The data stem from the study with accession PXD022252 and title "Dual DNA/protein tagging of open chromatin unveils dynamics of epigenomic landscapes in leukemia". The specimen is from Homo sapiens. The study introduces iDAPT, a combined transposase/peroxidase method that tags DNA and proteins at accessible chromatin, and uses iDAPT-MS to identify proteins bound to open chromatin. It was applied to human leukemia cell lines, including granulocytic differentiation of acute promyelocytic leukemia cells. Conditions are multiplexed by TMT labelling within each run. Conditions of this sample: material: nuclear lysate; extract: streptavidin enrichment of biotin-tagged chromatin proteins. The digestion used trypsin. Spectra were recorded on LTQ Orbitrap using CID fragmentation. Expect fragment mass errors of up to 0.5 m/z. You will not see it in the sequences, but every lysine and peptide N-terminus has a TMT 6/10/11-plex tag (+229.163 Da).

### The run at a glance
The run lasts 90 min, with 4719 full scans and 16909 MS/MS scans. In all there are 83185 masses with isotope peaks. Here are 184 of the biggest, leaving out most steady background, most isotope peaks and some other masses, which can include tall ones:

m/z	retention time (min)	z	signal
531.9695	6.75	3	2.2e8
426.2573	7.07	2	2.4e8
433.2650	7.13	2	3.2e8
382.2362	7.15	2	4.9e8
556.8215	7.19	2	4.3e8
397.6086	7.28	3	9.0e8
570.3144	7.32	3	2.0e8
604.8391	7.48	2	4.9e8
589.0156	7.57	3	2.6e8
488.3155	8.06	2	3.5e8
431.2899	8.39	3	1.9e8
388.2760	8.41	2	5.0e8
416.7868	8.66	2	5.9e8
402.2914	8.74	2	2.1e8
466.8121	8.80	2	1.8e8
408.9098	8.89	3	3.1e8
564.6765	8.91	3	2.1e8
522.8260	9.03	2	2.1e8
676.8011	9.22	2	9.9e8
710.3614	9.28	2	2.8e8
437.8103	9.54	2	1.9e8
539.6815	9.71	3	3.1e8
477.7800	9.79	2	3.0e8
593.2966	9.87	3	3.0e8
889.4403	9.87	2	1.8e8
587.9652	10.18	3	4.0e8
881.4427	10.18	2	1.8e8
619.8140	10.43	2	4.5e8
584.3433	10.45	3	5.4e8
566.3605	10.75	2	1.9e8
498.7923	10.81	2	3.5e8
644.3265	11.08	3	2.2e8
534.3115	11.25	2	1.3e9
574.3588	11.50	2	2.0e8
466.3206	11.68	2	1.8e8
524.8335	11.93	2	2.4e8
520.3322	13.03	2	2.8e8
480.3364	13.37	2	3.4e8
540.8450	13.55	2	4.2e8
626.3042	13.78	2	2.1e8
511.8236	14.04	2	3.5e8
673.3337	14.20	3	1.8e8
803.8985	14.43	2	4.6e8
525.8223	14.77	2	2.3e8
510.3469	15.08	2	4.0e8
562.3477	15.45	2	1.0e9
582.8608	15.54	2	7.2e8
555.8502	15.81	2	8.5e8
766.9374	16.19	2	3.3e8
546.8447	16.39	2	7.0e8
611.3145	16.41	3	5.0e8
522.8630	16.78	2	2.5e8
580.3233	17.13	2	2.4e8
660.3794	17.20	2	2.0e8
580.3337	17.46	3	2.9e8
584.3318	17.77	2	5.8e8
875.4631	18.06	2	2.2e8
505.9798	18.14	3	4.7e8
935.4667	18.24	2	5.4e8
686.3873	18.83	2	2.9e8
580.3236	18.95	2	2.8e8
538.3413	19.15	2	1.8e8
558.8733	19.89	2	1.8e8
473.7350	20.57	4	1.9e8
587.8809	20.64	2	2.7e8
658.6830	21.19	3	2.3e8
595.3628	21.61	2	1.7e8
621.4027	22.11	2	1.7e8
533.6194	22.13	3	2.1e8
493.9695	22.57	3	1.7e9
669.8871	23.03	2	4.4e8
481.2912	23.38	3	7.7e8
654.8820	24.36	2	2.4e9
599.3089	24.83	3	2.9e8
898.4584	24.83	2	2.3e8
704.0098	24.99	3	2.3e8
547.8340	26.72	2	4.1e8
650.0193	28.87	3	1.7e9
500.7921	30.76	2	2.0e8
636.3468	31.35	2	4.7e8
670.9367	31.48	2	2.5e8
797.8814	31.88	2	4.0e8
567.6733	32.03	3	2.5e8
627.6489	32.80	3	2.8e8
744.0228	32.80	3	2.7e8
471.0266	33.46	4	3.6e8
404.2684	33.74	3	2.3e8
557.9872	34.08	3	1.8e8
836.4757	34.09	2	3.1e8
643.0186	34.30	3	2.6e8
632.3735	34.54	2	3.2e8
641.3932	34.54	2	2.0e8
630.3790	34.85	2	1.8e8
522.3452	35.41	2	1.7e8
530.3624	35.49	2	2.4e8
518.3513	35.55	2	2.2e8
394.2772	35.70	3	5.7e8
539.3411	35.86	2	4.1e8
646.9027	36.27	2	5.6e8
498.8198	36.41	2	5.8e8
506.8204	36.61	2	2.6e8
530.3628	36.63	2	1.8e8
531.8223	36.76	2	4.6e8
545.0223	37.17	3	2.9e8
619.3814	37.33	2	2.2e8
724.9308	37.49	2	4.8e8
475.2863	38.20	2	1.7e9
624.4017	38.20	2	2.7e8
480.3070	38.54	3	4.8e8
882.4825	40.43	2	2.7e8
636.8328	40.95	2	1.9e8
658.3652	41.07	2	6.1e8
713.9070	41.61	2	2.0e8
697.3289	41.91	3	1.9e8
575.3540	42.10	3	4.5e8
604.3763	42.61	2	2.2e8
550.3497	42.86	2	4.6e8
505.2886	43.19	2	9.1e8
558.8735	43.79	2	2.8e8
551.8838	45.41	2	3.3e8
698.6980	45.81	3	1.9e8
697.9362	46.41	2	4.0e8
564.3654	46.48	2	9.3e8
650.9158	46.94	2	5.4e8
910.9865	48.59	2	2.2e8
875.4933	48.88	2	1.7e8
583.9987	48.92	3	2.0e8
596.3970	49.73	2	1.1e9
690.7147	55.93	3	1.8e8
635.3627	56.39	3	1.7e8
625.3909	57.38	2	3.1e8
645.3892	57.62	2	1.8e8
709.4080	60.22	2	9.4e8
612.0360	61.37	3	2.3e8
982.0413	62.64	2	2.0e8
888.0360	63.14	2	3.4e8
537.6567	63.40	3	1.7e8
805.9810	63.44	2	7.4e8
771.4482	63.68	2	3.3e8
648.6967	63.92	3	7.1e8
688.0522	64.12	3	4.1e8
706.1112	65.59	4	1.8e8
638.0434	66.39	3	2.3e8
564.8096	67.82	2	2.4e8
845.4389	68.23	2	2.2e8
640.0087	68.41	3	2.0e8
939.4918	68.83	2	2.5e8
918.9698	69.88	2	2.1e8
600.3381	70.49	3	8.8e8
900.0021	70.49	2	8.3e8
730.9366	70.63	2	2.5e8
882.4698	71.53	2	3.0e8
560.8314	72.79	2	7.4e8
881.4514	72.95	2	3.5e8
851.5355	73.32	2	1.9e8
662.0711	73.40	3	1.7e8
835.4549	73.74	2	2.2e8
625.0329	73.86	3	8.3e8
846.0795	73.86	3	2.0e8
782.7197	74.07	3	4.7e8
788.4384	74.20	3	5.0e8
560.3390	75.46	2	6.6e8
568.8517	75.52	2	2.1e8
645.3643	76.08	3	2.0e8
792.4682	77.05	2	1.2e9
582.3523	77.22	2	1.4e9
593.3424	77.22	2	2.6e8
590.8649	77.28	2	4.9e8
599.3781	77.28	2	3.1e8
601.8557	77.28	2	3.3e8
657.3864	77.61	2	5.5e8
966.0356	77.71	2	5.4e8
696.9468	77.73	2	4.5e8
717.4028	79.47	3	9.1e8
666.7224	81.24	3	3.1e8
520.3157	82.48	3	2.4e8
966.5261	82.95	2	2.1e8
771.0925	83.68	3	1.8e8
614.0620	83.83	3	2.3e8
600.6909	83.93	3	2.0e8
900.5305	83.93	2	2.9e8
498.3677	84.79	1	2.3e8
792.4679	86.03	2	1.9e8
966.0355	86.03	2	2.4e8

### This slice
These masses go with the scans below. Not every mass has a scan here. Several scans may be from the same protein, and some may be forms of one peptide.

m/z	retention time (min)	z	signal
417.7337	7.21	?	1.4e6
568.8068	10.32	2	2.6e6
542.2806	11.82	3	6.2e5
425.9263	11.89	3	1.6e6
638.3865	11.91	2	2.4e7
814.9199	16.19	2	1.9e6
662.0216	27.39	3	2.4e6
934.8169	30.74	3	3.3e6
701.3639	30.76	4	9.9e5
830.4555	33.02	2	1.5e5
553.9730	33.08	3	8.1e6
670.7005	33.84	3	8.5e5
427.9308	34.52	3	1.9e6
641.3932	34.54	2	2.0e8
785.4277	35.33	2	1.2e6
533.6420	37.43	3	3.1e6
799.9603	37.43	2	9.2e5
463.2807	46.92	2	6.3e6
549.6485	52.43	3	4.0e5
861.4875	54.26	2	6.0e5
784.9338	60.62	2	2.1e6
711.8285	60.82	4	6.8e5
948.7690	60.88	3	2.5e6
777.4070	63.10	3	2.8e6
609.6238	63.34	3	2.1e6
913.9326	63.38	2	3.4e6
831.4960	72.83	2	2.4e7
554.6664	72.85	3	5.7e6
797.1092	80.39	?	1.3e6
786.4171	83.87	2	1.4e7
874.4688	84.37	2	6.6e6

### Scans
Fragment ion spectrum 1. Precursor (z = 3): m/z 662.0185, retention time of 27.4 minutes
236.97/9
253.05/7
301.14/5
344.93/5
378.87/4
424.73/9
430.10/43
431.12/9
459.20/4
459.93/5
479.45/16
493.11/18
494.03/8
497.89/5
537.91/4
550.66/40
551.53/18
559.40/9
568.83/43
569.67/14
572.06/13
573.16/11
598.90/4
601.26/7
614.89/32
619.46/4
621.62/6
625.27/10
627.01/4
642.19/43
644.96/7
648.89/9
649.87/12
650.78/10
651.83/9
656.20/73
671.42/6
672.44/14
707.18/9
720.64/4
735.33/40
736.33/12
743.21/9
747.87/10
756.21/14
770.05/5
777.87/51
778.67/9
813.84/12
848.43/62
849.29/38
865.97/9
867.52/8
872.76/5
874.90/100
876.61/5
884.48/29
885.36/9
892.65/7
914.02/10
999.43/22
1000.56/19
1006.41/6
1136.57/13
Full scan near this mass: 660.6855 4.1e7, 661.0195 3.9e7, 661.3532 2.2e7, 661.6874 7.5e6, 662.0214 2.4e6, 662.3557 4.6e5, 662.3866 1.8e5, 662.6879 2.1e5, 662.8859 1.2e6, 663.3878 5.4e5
Annotation:
301.14,b1
378.87,y7++
430.10,y4
459.20,b3
493.11,b7++
550.66,b8++
568.83,y10++
614.89,b9++
625.27,y11++ or y6-NH3
642.19,y6
656.20,parent-H2O+++
720.64,b11++
735.33,b5
736.33,b5 M+1
756.21,y7
777.87,b12++
813.84,b13++
848.43,b6
849.29,b6 M+1
884.48,y8
885.36,y8 M+1
999.43,y9
1136.57,y10
Call: AASIYLHDQNPDAALR
Estimated confidence: secure, 99%
Protein: Coatomer subunit epsilon (COPE, O14579)

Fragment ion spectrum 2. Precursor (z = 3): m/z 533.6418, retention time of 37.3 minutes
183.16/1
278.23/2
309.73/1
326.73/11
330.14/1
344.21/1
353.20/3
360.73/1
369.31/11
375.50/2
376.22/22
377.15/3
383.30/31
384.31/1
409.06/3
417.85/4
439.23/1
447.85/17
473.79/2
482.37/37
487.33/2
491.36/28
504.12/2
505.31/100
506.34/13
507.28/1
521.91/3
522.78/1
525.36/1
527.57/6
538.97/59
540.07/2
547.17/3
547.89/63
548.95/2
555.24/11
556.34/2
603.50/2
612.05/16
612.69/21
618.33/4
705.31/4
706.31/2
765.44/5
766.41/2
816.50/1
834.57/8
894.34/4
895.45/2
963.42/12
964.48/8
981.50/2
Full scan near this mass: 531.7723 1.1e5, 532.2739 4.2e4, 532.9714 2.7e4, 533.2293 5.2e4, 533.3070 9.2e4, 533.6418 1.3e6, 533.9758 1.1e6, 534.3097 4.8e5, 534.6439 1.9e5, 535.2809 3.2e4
Annotation:
326.73,b4++
353.20,y4++
376.22,y1
377.15,y1 M+1
383.30,b5++
417.85,y5++
447.85,b6++
482.37,b7-H2O++
487.33,y2-H2O
491.36,b7++
505.31,y2
506.34,y2 M+1
527.57,parent-H2O+++
538.97,b8-H2O++
547.89,b8++
555.24,b3
556.34,b3 M+1
603.50,b9-H2O++
612.69,b9++
618.33,y3
705.31,y4
706.31,y4 M+1
765.44,b5
766.41,b5 M+1
894.34,b6
895.45,b6 M+1
963.42,b7-H2O
964.48,b7-H2O M+1
981.50,b7
Call: NPNPIESLEK
Estimated confidence: secure, 99%
Protein: Breast cancer type 1 susceptibility protein (BRCA1, P38398)

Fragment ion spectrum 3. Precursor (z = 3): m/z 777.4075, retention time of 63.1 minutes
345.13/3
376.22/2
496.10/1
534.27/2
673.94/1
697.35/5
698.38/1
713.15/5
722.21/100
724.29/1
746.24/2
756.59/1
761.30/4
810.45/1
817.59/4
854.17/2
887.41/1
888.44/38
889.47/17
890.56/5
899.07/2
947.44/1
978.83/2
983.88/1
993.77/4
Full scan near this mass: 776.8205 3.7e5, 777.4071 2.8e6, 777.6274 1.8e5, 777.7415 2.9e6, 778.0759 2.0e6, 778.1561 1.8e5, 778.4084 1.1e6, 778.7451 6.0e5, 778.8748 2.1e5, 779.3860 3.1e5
Annotation:
345.13,b1
534.27,y3
697.35,y4
698.38,y4 M+1
722.21,y11++
761.30,b12++
817.59,b13++
888.44,b6
889.47,b6 M+1
993.77,y16++
Call: N[Deamidated]MAILDPPDADHLYSAK
Estimated confidence: favoured, 80%
Protein: Cell division cycle and apoptosis regulator protein 1 (CCAR1, Q8IX12), if the peptide is right

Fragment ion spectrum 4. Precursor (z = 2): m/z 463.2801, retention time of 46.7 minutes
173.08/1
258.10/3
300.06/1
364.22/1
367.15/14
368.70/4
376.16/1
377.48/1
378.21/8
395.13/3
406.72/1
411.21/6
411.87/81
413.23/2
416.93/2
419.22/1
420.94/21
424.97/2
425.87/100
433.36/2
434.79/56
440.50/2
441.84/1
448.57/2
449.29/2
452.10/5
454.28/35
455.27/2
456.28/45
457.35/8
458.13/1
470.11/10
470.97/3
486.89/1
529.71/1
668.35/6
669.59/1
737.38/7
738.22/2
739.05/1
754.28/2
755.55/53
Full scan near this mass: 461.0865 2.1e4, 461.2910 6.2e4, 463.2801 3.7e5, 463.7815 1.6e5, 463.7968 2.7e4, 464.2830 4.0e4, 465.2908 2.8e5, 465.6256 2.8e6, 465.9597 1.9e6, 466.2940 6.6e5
Annotation: no assignments
Call: unidentified

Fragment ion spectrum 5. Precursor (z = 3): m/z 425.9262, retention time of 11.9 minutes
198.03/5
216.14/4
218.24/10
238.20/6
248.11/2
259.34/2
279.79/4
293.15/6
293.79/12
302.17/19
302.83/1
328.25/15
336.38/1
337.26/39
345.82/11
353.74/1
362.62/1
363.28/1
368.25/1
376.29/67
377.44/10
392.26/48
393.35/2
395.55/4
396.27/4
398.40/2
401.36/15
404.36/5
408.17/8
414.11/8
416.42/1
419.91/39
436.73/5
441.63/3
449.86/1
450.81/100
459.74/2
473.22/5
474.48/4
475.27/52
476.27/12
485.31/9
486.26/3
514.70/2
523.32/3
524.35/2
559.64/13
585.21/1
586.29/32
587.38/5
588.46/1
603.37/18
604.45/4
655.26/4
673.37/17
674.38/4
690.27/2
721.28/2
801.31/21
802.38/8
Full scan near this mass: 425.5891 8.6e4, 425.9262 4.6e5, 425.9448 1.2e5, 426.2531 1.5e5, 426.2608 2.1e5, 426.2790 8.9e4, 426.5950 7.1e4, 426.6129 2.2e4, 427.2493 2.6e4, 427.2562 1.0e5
Annotation:
238.20,y2++
293.79,b3++
302.17,y3++
328.25,b4-H2O++
337.26,b4++
345.82,y4++
376.29,y1
377.44,y1 M+1
392.26,b5-H2O++
401.36,b5++
419.91,parent-H2O+++
450.81,b6++
473.22,b2
475.27,y2
476.27,y2 M+1
586.29,b3
587.38,b3 M+1
603.37,y3
604.45,y3 M+1
673.37,b4
674.38,b4 M+1
801.31,b5
802.38,b5 M+1
Call: ENISQVK
Estimated confidence: secure, 99%
Protein: Structural maintenance of chromosomes protein 5 (SMC5, Q8IY18)

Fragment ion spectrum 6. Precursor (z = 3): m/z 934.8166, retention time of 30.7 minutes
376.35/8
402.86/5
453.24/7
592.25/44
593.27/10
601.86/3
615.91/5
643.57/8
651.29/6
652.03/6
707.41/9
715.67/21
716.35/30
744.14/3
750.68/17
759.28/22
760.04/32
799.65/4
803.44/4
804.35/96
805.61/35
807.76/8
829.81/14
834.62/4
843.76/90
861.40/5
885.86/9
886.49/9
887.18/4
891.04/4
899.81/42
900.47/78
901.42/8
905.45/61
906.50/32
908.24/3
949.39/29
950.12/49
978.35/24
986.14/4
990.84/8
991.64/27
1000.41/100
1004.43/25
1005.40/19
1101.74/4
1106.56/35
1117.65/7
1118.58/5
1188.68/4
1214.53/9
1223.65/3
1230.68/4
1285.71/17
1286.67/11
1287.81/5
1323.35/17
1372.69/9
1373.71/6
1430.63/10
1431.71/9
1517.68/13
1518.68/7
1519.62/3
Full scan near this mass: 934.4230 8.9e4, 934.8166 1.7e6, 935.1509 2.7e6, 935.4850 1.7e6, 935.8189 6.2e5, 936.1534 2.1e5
Annotation:
376.35,y1
402.86,y5++
453.24,y6++
592.25,y3
593.27,y3 M+1
615.91,b9++
643.57,y10++
651.29,b10++
707.41,y4
716.35,b11++
759.28,b12++
804.35,y5
807.76,b13++
843.76,b14++
885.86,y16-NH3++ or y16-H2O++
886.49,b5
891.04,b15-H2O++
899.81,b15++
905.45,y6
906.50,y6 M+1
949.39,b16++
1000.41,b17++
1004.43,y7
1005.40,y7 M+1
1101.74,y19++
1117.65,y8
1118.58,y8 M+1
1188.68,y9
1214.53,b21++
1230.68,b9
1285.71,y10
1286.67,y10 M+1
1372.69,y11
1373.71,y11 M+1
1430.63,b11
1431.71,b11 M+1
1517.68,b12
1518.68,b12 M+1
Call: ELEREESGAAESPALVTPDSEK
Estimated confidence: secure, 99%
Protein: Protein KTI12 homolog (KTI12, Q96EK9)

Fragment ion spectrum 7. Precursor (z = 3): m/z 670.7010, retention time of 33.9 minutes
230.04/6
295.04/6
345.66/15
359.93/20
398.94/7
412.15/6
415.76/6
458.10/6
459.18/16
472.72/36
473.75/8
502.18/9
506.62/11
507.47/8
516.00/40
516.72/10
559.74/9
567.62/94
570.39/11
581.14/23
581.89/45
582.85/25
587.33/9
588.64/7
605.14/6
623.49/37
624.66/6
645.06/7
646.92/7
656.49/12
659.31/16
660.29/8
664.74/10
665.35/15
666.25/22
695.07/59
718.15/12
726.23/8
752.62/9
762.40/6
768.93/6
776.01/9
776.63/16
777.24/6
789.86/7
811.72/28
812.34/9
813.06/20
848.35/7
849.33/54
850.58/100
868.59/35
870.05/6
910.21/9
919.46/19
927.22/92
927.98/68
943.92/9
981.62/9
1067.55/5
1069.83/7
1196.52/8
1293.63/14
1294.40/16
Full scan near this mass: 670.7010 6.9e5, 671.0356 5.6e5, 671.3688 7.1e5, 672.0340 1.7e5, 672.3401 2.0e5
Annotation:
359.93,b2++
472.72,b4++
516.00,b5++
581.14,b6++
587.33,b1
623.49,y5
624.66,y5 M+1
646.92,y11++
664.74,parent-H2O+++
752.62,y6
776.01,b9++
811.72,b10++
849.33,y7
1067.55,y9
Call: KMPQSMPEYALTR
Estimated confidence: secure, 99%
Protein: Lon protease homolog 2, peroxisomal (LONP2, Q86WA8)

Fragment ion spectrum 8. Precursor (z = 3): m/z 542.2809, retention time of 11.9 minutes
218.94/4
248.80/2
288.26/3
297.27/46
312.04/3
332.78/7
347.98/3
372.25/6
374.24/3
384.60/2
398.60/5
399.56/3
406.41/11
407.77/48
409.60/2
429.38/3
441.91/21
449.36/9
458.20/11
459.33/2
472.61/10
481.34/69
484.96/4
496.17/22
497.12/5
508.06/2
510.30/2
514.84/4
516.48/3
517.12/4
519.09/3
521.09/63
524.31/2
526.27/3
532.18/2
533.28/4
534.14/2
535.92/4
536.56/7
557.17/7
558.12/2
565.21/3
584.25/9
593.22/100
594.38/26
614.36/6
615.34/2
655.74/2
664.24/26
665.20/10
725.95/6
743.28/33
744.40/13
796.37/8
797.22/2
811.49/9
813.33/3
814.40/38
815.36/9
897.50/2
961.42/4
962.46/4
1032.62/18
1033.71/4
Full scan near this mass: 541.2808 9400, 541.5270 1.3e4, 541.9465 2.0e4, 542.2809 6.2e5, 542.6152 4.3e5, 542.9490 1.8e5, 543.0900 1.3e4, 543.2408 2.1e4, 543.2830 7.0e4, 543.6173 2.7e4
Annotation:
297.27,y5++
312.04,y2
332.78,y6++
398.60,b6-H2O++
406.41,y7++
407.77,b6++
441.91,y8++
458.20,b2
459.33,b2 M+1
472.61,b7-H2O++ or b7-NH3++
481.34,b7++
496.17,y4
557.17,b3
558.12,b3 M+1
565.21,b9++
584.25,y11++
593.22,y5
594.38,y5 M+1
614.36,b4
615.34,b4 M+1
664.24,y6
665.20,y6 M+1
725.95,b12++
743.28,b5
744.40,b5 M+1
796.37,b6-H2O
797.22,b6-H2O M+1
811.49,y7
814.40,b6
815.36,b6 M+1
961.42,b7
Call: LDVGEAM[Oxidation]APPSHR
Estimated confidence: secure, 99%
Protein: Proline-, glutamic acid- and leucine-rich protein 1 (PELP1, Q8IZL8)

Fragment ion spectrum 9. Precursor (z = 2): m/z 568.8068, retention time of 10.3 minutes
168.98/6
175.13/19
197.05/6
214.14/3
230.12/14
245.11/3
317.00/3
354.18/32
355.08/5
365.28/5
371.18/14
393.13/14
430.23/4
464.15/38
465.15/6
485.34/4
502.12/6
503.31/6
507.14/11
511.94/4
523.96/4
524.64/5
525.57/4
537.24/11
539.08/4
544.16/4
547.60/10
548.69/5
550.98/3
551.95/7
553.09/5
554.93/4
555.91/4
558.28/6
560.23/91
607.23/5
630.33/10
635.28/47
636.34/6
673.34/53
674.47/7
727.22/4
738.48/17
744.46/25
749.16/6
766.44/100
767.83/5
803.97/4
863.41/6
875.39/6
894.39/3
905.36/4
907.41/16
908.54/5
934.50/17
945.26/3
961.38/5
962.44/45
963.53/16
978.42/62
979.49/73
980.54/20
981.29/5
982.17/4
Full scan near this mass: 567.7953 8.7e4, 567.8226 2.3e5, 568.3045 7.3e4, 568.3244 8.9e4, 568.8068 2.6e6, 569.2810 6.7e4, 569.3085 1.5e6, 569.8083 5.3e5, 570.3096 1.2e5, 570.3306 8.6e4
Annotation:
175.13,y1
354.18,y3-NH3
355.08,y3-NH3 M+1
365.28,a1
371.18,y3
393.13,b1
507.14,b2
560.23,parent-H2O++
607.23,a3
630.33,y5
635.28,b3
636.34,b3 M+1
727.22,y6-NH3
744.46,y6
766.44,b4
863.41,b5
934.50,a6
962.44,b6
963.53,b6 M+1
Call: YNQMPVR
Estimated confidence: secure, 99%
Protein: Breast cancer type 1 susceptibility protein (BRCA1, P38398)

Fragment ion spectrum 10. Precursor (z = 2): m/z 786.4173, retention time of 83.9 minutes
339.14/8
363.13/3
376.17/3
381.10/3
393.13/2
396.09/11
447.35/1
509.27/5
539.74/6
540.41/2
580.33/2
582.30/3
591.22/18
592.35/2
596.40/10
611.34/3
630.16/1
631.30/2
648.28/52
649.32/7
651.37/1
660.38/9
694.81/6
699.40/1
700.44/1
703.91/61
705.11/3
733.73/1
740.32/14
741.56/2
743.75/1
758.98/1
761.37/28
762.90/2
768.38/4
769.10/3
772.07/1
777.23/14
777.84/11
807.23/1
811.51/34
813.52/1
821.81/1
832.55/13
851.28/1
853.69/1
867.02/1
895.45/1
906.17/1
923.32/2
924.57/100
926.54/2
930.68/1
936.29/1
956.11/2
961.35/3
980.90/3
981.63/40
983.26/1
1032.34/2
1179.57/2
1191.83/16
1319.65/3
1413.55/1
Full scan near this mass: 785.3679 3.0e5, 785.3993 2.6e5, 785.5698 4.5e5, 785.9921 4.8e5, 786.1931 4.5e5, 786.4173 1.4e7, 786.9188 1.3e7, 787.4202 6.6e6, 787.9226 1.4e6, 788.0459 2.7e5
Annotation:
363.13,y3-H2O
381.10,y3
540.41,b2
591.22,y5
592.35,y5 M+1
611.34,b3
648.28,y6
649.32,y6 M+1
740.32,b4
761.37,y7
777.23,parent-H2O++
811.51,b5
832.55,y8
924.57,b6
961.35,y9
981.63,b7
1191.83,b9
1319.65,b10
Call: YFAEALGPLQSF
Estimated confidence: secure, 99%
Protein: Sulfotransferase 1A1 (SULT1A1, P50225) (or a close relative)

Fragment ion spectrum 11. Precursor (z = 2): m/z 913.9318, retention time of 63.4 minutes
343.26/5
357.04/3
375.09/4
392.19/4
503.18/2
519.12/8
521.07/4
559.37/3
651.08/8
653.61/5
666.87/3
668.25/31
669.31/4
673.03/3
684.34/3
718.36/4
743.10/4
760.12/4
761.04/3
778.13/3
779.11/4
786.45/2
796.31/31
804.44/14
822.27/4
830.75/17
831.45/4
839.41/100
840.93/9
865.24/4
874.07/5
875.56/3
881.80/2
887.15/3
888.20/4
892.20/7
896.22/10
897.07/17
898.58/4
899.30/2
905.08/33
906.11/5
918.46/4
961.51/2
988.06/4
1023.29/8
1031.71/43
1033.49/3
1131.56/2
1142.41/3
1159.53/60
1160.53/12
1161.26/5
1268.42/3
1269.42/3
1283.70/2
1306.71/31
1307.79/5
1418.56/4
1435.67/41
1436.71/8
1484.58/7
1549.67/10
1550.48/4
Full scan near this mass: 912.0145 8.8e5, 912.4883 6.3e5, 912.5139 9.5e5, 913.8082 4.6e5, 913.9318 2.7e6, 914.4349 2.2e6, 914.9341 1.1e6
Annotation:
343.26,b1
375.09,y3-NH3
392.19,y3
503.18,y4-H2O
521.07,y4
559.37,b3
668.25,y5
669.31,y5 M+1
786.45,b5-H2O
796.31,y6
804.44,b5
905.08,parent-H2O++
918.46,b6
1023.29,y8
1031.71,b7
1131.56,a8
1159.53,b8
1160.53,b8 M+1
1268.42,y10
1269.42,y10 M+1
1306.71,b9
1307.79,b9 M+1
1418.56,b10-NH3
1435.67,b10
1436.71,b10 M+1
1484.58,y12
1549.67,b11
1550.48,b11 M+1
Call: ISENMNLQFENQM
Estimated confidence: secure, 99%
Protein: Cell division cycle and apoptosis regulator protein 1 (CCAR1, Q8IX12)

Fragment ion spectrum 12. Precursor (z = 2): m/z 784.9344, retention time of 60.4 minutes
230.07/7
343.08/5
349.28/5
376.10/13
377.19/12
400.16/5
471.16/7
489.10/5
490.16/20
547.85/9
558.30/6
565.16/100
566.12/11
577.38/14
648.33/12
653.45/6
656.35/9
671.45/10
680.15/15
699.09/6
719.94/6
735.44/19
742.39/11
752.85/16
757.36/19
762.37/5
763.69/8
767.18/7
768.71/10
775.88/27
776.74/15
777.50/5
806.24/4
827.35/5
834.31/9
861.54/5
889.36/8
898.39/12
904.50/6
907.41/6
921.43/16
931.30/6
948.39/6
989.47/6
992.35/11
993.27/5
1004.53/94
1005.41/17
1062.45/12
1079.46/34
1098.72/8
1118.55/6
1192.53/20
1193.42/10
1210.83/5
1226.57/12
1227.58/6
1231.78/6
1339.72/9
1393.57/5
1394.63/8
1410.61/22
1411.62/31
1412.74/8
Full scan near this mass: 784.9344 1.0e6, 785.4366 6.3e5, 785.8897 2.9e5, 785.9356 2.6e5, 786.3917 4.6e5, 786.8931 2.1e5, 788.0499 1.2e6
Annotation:
349.28,a1
376.10,y1
377.19,b1
490.16,b2 or y2-NH3
577.38,b3
648.33,b4
735.44,y4
775.88,parent-H2O++
834.31,b5
904.50,y5-NH3
921.43,y5
948.39,b6
992.35,y6
993.27,y6 M+1
1062.45,b7
1079.46,y7
1192.53,y8
Call: FISAWNNMK
Estimated confidence: secure, 99%
Protein: Cysteine protease ATG4C (ATG4C, Q96DT6)

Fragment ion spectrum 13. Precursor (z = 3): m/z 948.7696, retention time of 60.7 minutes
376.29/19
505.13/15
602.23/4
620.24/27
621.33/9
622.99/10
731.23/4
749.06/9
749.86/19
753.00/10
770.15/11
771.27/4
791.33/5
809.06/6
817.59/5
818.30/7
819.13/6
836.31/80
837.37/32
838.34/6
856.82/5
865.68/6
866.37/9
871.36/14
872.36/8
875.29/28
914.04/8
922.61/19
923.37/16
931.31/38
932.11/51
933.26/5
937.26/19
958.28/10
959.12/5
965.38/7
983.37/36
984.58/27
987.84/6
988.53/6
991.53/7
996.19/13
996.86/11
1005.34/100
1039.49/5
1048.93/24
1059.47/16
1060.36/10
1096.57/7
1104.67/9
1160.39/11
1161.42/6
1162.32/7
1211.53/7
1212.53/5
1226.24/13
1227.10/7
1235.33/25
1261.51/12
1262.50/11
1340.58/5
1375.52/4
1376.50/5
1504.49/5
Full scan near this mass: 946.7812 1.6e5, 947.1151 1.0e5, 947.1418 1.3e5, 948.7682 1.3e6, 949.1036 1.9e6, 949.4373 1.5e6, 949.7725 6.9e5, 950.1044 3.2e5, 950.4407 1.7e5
Annotation:
376.29,y1
505.13,y2
602.23,y3-H2O
620.24,y3
621.33,y3 M+1
622.99,b3
731.23,y4-H2O
749.06,y4
753.00,b11++
770.15,b4
771.27,b4 M+1
817.59,b12++
818.30,y5-H2O
836.31,y5
837.37,y5 M+1
871.36,b5
872.36,b5 M+1
875.29,b13++
922.61,b14-H2O++
931.31,b14++
958.28,b6
959.12,b6 M+1
965.38,y6-H2O
983.37,y6
1005.34,b15++
1039.49,b16-H2O++
1048.93,b16++
1059.47,b7
1060.36,b7 M+1
1096.57,y7
1160.39,b8
1211.53,y8
1212.53,y8 M+1
1235.33,b19++
1261.51,b9
1262.50,b9 M+1
1340.58,y9
1375.52,b10
1504.49,b11
Call: DYDFTSTTTNEEDLFSEDEK
Estimated confidence: secure, 99%
Protein: Cysteine protease ATG4C (ATG4C, Q96DT6)

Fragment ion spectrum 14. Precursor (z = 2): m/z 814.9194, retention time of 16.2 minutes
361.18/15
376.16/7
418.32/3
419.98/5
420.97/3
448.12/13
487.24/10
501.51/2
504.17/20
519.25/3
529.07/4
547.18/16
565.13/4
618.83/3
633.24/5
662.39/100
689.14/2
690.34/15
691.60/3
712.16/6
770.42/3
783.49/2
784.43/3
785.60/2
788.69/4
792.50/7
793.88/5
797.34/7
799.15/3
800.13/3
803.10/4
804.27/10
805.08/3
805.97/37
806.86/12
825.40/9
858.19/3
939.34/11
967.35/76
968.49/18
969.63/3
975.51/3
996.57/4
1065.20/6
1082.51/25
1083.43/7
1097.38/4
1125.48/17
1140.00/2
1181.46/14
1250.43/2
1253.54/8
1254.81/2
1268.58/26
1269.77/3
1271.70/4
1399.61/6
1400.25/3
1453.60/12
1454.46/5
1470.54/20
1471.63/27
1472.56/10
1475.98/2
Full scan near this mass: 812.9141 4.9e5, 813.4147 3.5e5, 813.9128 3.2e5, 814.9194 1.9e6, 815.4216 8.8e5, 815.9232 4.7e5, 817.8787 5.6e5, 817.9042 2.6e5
Annotation:
361.18,b1
376.16,y1
448.12,b2
487.24,y2-NH3
504.17,y2
519.25,a3
547.18,b3
633.24,y3
662.39,b4
690.34,y4
797.34,a5
804.27,y5
805.08,y5 M+1
805.97,parent-H2O++
825.40,b5
939.34,b6
967.35,y6
968.49,y6 M+1
996.57,b7
1082.51,y7
1083.43,y7 M+1
1125.48,b8
1181.46,y8
1250.43,y9-H2O
1253.54,b9
1268.58,y9
1269.77,y9 M+1
Call: MSVDYNGEQK
Estimated confidence: secure, 99%
Protein: Inactive phospholipase C-like protein 1 (PLCL1, Q15111)

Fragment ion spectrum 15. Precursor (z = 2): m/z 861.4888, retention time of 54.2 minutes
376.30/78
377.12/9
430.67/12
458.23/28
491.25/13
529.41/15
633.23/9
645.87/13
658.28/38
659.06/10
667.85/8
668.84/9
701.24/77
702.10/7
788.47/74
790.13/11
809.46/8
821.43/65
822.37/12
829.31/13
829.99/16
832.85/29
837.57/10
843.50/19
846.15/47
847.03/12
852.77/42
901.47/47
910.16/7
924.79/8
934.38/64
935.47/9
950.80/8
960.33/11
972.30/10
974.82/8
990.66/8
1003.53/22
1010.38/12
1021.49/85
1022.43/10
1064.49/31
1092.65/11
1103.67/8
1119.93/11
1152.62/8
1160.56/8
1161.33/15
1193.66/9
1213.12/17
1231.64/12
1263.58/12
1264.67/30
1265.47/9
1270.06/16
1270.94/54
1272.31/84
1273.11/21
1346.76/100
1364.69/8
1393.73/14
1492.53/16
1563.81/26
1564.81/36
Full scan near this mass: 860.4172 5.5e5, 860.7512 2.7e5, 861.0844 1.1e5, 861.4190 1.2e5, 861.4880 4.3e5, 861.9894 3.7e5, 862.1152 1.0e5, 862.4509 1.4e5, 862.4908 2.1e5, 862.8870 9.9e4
Annotation:
376.30,y1
377.12,y1 M+1
458.23,b2
491.25,y2
529.41,b3
658.28,b4
701.24,y4
702.10,y4 M+1
788.47,y5
821.43,b5
822.37,b5 M+1
852.77,parent-H2O++
901.47,y6
934.38,b6
935.47,b6 M+1
1003.53,b7-H2O
1021.49,b7
1022.43,b7 M+1
1064.49,y7
1193.66,y8
1231.64,b9
1264.67,y9
1265.47,y9 M+1
1346.76,b10
1393.73,y10
Call: VEAEYLSPLDK
Estimated confidence: secure, 99%
Protein: Zinc finger protein 217 (ZNF217, O75362)

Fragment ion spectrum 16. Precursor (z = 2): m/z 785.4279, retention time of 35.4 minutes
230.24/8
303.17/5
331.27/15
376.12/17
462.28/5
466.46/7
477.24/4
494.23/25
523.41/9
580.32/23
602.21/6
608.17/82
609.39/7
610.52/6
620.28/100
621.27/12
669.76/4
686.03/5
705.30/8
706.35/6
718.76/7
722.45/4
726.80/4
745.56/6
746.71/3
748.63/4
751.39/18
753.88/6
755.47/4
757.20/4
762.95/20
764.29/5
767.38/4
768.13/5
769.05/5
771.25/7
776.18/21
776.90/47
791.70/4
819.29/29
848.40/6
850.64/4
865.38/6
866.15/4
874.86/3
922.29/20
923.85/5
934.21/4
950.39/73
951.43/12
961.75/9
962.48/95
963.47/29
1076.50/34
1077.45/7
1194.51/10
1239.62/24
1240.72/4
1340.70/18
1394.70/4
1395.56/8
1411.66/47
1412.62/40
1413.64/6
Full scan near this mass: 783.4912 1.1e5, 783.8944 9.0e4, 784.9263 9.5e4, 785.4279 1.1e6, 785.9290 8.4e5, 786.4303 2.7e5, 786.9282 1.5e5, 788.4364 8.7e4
Annotation:
303.17,a1
331.27,b1
376.12,y1
477.24,b2-NH3
494.23,b2
523.41,y2
580.32,a3
608.17,b3
620.28,y3
621.27,y3 M+1
705.30,b4
751.39,y4
776.18,parent-H2O++
819.29,b5
848.40,y5-NH3
865.38,y5
950.39,b6
951.43,b6 M+1
962.48,y6
963.47,y6 M+1
1076.50,y7
1077.45,y7 M+1
1194.51,b8
1239.62,y8
1240.72,y8 M+1
Call: TYNPNMPFK
Estimated confidence: secure, 99%
Protein: Cell division cycle and apoptosis regulator protein 1 (CCAR1, Q8IX12)

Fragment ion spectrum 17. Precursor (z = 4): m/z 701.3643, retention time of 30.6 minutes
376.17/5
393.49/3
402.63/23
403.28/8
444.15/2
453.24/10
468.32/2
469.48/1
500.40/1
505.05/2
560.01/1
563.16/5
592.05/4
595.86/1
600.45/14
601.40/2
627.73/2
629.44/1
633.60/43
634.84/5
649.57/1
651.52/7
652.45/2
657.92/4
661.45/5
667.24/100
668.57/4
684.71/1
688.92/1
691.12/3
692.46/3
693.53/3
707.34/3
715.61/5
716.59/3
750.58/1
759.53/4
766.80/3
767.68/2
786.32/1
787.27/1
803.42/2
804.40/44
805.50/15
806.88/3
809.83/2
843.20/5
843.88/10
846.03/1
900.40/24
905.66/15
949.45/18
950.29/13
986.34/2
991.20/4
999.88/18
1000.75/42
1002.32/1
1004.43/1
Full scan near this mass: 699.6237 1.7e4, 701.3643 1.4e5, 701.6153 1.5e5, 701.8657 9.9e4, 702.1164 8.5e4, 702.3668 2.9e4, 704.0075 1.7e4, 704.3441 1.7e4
The same neutral mass as scan 6, in a different charge state and at about the same time. Shared peaks include scan 6's b14++, b16++, y1, y4, y5, y5++, y6 and y6++.
Annotation:
376.17,y1
402.63,y5++
453.24,y6++
707.34,y4
759.53,b12++
804.40,y5
805.50,y5 M+1
843.88,b14++
900.40,b15++
905.66,y6
949.45,b16++
999.88,b17++
Call: ELEREESGAAESPALVTPDSEK
Estimated confidence: secure, 99%
Protein: Protein KTI12 homolog (KTI12, Q96EK9)

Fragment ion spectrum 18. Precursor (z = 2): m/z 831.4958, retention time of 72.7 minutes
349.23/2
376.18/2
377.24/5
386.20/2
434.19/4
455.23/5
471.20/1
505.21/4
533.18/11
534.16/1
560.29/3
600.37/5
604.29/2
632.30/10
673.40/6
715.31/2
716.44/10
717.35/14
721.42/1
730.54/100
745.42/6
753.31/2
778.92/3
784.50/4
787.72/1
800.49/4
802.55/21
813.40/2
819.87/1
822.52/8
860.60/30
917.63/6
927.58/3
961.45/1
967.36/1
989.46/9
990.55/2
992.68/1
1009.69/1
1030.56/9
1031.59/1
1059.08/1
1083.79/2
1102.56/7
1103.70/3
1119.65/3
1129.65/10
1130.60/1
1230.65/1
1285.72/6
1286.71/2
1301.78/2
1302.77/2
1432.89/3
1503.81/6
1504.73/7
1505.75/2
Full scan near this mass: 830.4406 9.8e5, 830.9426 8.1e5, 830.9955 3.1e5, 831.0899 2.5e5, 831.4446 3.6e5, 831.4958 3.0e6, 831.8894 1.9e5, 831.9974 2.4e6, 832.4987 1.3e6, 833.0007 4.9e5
Annotation:
349.23,a1
377.24,b1
434.19,b2
505.21,a3
533.18,b3
534.16,b3 M+1
560.29,y3
632.30,b4
673.40,y4
717.35,a5
730.54,b9++
745.42,b5
778.92,b10++
784.50,y5-H2O
802.55,y5
822.52,parent-H2O++
860.60,b6
989.46,b7
990.55,b7 M+1
1030.56,y7
1031.59,y7 M+1
1102.56,b8
1103.70,b8 M+1
1129.65,y8
1130.60,y8 M+1
1285.72,y10
1286.71,y10 M+1
Call: FGVVLDEIKPS
Estimated confidence: secure, 99%
Protein: Coatomer subunit epsilon (COPE, O14579)

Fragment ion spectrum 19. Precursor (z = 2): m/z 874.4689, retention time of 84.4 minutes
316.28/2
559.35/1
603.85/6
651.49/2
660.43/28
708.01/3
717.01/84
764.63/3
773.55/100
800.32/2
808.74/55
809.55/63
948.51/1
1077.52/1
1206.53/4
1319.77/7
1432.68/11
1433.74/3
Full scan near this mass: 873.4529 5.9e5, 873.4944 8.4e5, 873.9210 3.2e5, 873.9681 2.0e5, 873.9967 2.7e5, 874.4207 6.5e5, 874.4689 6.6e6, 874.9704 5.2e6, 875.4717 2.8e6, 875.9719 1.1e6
Annotation:
316.28,y3
559.35,b3
660.43,b10++
800.32,b6-NH3
948.51,b7
1077.52,b8
1206.53,b9
1319.77,b10
1432.68,b11
1433.74,b11 M+1
Call: SELSGNMEELILAL
Estimated confidence: probable, 90%
Protein: Annexin A7 (ANXA7, P20073)

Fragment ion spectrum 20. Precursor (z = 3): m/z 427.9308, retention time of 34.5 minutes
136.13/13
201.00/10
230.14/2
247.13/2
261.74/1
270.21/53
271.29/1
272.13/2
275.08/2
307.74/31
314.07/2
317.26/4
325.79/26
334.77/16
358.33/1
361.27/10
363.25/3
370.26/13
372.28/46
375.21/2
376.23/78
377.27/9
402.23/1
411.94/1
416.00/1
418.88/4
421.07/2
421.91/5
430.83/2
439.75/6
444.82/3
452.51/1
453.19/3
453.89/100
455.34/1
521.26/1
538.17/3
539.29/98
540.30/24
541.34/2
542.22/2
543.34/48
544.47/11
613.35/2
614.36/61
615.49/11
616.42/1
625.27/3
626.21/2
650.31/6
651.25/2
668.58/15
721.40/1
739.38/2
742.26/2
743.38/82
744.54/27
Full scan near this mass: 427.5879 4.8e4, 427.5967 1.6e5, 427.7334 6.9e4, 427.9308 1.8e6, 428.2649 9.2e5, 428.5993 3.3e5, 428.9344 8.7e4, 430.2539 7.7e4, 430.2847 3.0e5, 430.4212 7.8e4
Annotation:
136.13,Y immonium
270.21,y2++
307.74,b4++
317.26,b1
334.77,y3++
361.27,y4-H2O++
363.25,b5-H2O++
370.26,y4++
372.28,b5++
376.23,y1
377.27,y1 M+1
421.91,parent-H2O+++
444.82,b6-H2O++
453.89,b6++
539.29,y2
540.30,y2 M+1
543.34,b3
544.47,b3 M+1
614.36,b4
615.49,b4 M+1
650.31,y3-H2O
651.25,y3-H2O M+1
739.38,y4
743.38,b5
744.54,b5 M+1
Call: SILAEYK
Estimated confidence: secure, 99%
Protein: Developmentally-regulated GTP-binding protein 1 (DRG1, Q9Y295)

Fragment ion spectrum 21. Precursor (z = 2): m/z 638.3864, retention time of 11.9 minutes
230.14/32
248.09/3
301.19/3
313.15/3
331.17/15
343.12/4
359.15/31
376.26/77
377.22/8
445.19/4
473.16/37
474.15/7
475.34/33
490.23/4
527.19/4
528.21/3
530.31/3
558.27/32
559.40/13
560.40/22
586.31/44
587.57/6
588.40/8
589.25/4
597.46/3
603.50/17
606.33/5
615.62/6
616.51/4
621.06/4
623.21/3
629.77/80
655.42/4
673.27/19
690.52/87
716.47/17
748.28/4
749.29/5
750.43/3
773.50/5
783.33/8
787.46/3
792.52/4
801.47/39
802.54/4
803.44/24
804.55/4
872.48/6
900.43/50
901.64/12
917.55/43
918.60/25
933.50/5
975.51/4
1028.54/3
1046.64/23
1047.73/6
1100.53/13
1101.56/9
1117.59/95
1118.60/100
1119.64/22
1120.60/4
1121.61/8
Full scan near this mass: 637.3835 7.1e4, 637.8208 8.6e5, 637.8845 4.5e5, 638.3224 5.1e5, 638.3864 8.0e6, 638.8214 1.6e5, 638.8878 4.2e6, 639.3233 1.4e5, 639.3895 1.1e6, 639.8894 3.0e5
The same neutral mass as scan 5, at another charge and at about the same time. Recurring here: scan 5's b2, b3, b4, b5, y1, y2 and y3.
Annotation:
331.17,a1
359.15,b1
376.26,y1
377.22,y1 M+1
445.19,a2
473.16,b2
474.15,b2 M+1
475.34,y2
558.27,a3
586.31,b3
603.50,y3
629.77,parent-H2O++
655.42,b4-H2O
673.27,b4
690.52,y4
773.50,a5
783.33,b5-H2O
801.47,b5
802.54,b5 M+1
803.44,y5
804.55,y5 M+1
872.48,a6
900.43,b6
917.55,y6
918.60,y6 M+1
Call: ENISQVK
Estimated confidence: secure, 98%
Protein: Structural maintenance of chromosomes protein 5 (SMC5, Q8IY18)

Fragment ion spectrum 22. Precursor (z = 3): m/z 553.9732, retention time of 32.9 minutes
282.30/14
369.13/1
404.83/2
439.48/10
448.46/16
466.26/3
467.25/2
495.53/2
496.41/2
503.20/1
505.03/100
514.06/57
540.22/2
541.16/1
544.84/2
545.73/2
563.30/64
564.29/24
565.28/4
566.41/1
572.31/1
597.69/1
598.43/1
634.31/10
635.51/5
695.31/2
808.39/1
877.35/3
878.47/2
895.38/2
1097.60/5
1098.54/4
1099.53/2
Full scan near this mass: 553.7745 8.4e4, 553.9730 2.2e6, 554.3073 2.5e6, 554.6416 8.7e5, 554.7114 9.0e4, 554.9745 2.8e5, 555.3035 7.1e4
Annotation:
282.30,y5++
404.83,b6++
439.48,b7-H2O++
448.46,b7++
466.26,y4
505.03,b8-H2O++
514.06,b8++
563.30,y5
564.29,y5 M+1
634.31,y6
1097.60,b9
1098.54,b9 M+1
Call: APPAELSMAPPPPR
Estimated confidence: secure, 99%
Protein: E3 ubiquitin-protein ligase Hakai (CBLL1, Q75N03)

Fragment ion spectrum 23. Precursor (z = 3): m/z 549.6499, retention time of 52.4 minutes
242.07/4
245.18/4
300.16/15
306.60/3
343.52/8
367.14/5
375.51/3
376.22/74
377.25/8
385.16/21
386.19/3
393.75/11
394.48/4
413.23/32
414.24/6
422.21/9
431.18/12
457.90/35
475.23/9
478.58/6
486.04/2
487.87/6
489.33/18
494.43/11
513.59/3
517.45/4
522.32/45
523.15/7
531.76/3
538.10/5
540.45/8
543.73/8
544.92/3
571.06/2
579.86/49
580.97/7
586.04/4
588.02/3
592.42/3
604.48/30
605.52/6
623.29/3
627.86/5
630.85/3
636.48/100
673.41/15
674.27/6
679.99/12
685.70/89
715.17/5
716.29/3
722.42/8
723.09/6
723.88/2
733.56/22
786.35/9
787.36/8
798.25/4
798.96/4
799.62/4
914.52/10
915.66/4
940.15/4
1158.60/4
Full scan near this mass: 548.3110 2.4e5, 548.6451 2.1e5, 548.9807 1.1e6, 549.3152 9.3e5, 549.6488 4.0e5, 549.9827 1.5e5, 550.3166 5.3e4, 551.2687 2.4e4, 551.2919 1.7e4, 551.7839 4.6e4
Annotation:
245.18,y2++
376.22,y1
377.25,y1 M+1
385.16,b5-H2O++ or b5-NH3++
393.75,b5++
422.21,y5-H2O++
431.18,y5++
457.90,b6++
487.87,y6++
489.33,y2
517.45,a3
522.32,b7++
579.86,b8++
604.48,y3
605.52,y3 M+1
636.48,b9++
673.41,b4
674.27,b4 M+1
733.56,y4
786.35,b5
914.52,b6
915.66,b6 M+1
1158.60,b8
Call: DLSQLQEN[Deamidated]LK
Estimated confidence: secure, 99%
Protein: Cell division cycle and apoptosis regulator protein 1 (CCAR1, Q8IX12)

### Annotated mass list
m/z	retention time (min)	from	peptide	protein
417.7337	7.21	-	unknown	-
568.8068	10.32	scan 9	YNQMPVR	BRCA1
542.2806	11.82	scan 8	LDVGEAM[Oxidation]APPSHR	PELP1
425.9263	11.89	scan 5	ENISQVK	SMC5
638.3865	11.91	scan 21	ENISQVK	SMC5
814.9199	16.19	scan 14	MSVDYNGEQK	PLCL1
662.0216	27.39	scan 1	AASIYLHDQNPDAALR	COPE
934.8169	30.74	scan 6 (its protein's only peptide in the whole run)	ELEREESGAAESPALVTPDSEK	KTI12 (rests on one peptide)
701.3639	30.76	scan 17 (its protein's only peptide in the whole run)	ELEREESGAAESPALVTPDSEK	KTI12 (rests on one peptide)
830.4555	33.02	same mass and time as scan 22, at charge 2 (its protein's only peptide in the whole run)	APPAELSMAPPPPR	CBLL1 (rests on one peptide)
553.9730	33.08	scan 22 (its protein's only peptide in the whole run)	APPAELSMAPPPPR	CBLL1 (rests on one peptide)
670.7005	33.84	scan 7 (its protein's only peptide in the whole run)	KMPQSMPEYALTR	LONP2 (rests on one peptide)
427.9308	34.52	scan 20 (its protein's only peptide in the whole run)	SILAEYK	DRG1 (rests on one peptide)
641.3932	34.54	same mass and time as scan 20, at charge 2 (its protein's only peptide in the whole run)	SILAEYK	DRG1 (rests on one peptide)
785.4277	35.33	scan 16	TYNPNMPFK	CCAR1
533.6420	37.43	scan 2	NPNPIESLEK	BRCA1
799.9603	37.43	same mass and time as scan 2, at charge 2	NPNPIESLEK	BRCA1
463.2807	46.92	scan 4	unknown	-
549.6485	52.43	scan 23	DLSQLQEN[Deamidated]LK	CCAR1
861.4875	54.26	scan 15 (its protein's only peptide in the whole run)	VEAEYLSPLDK	ZNF217 (rests on one peptide)
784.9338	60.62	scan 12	FISAWNNMK	ATG4C
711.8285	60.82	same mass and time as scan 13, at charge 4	DYDFTSTTTNEEDLFSEDEK	ATG4C
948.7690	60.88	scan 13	DYDFTSTTTNEEDLFSEDEK	ATG4C
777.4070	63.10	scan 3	N[Deamidated]MAILDPPDADHLYSAK (uncertain)	CCAR1, if the peptide is right
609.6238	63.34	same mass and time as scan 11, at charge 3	ISENMNLQFENQM	CCAR1
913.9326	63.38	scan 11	ISENMNLQFENQM	CCAR1
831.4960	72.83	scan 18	FGVVLDEIKPS	COPE
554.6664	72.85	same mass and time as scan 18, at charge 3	FGVVLDEIKPS	COPE
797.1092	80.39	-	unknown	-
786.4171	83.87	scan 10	YFAEALGPLQSF	SULT1A1 (or a close relative)
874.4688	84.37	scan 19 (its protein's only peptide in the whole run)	SELSGNMEELILAL	ANXA7 (rests on one peptide)

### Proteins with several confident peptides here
- Scans 1 and 18: 2 peptides of Coatomer subunit epsilon (COPE, O14579). These scans cover residues 66-76 and 123-138 of its 308 residues.
- Scans 2 and 9: 2 peptides of Breast cancer type 1 susceptibility protein (BRCA1, P38398). These scans cover residues 567-576 and 655-661 of its 1863 residues.
- Scans 11, 16 and 23: 3 peptides of Cell division cycle and apoptosis regulator protein 1 (CCAR1, Q8IX12). These scans cover residues 191-199 and 1089-1111 of its 1150 residues. Scan 3 may belong here too.
- Scans 12 and 13: 2 peptides of Cysteine protease ATG4C (ATG4C, Q96DT6). These scans cover residues 16-24 and 425-444 of its 458 residues.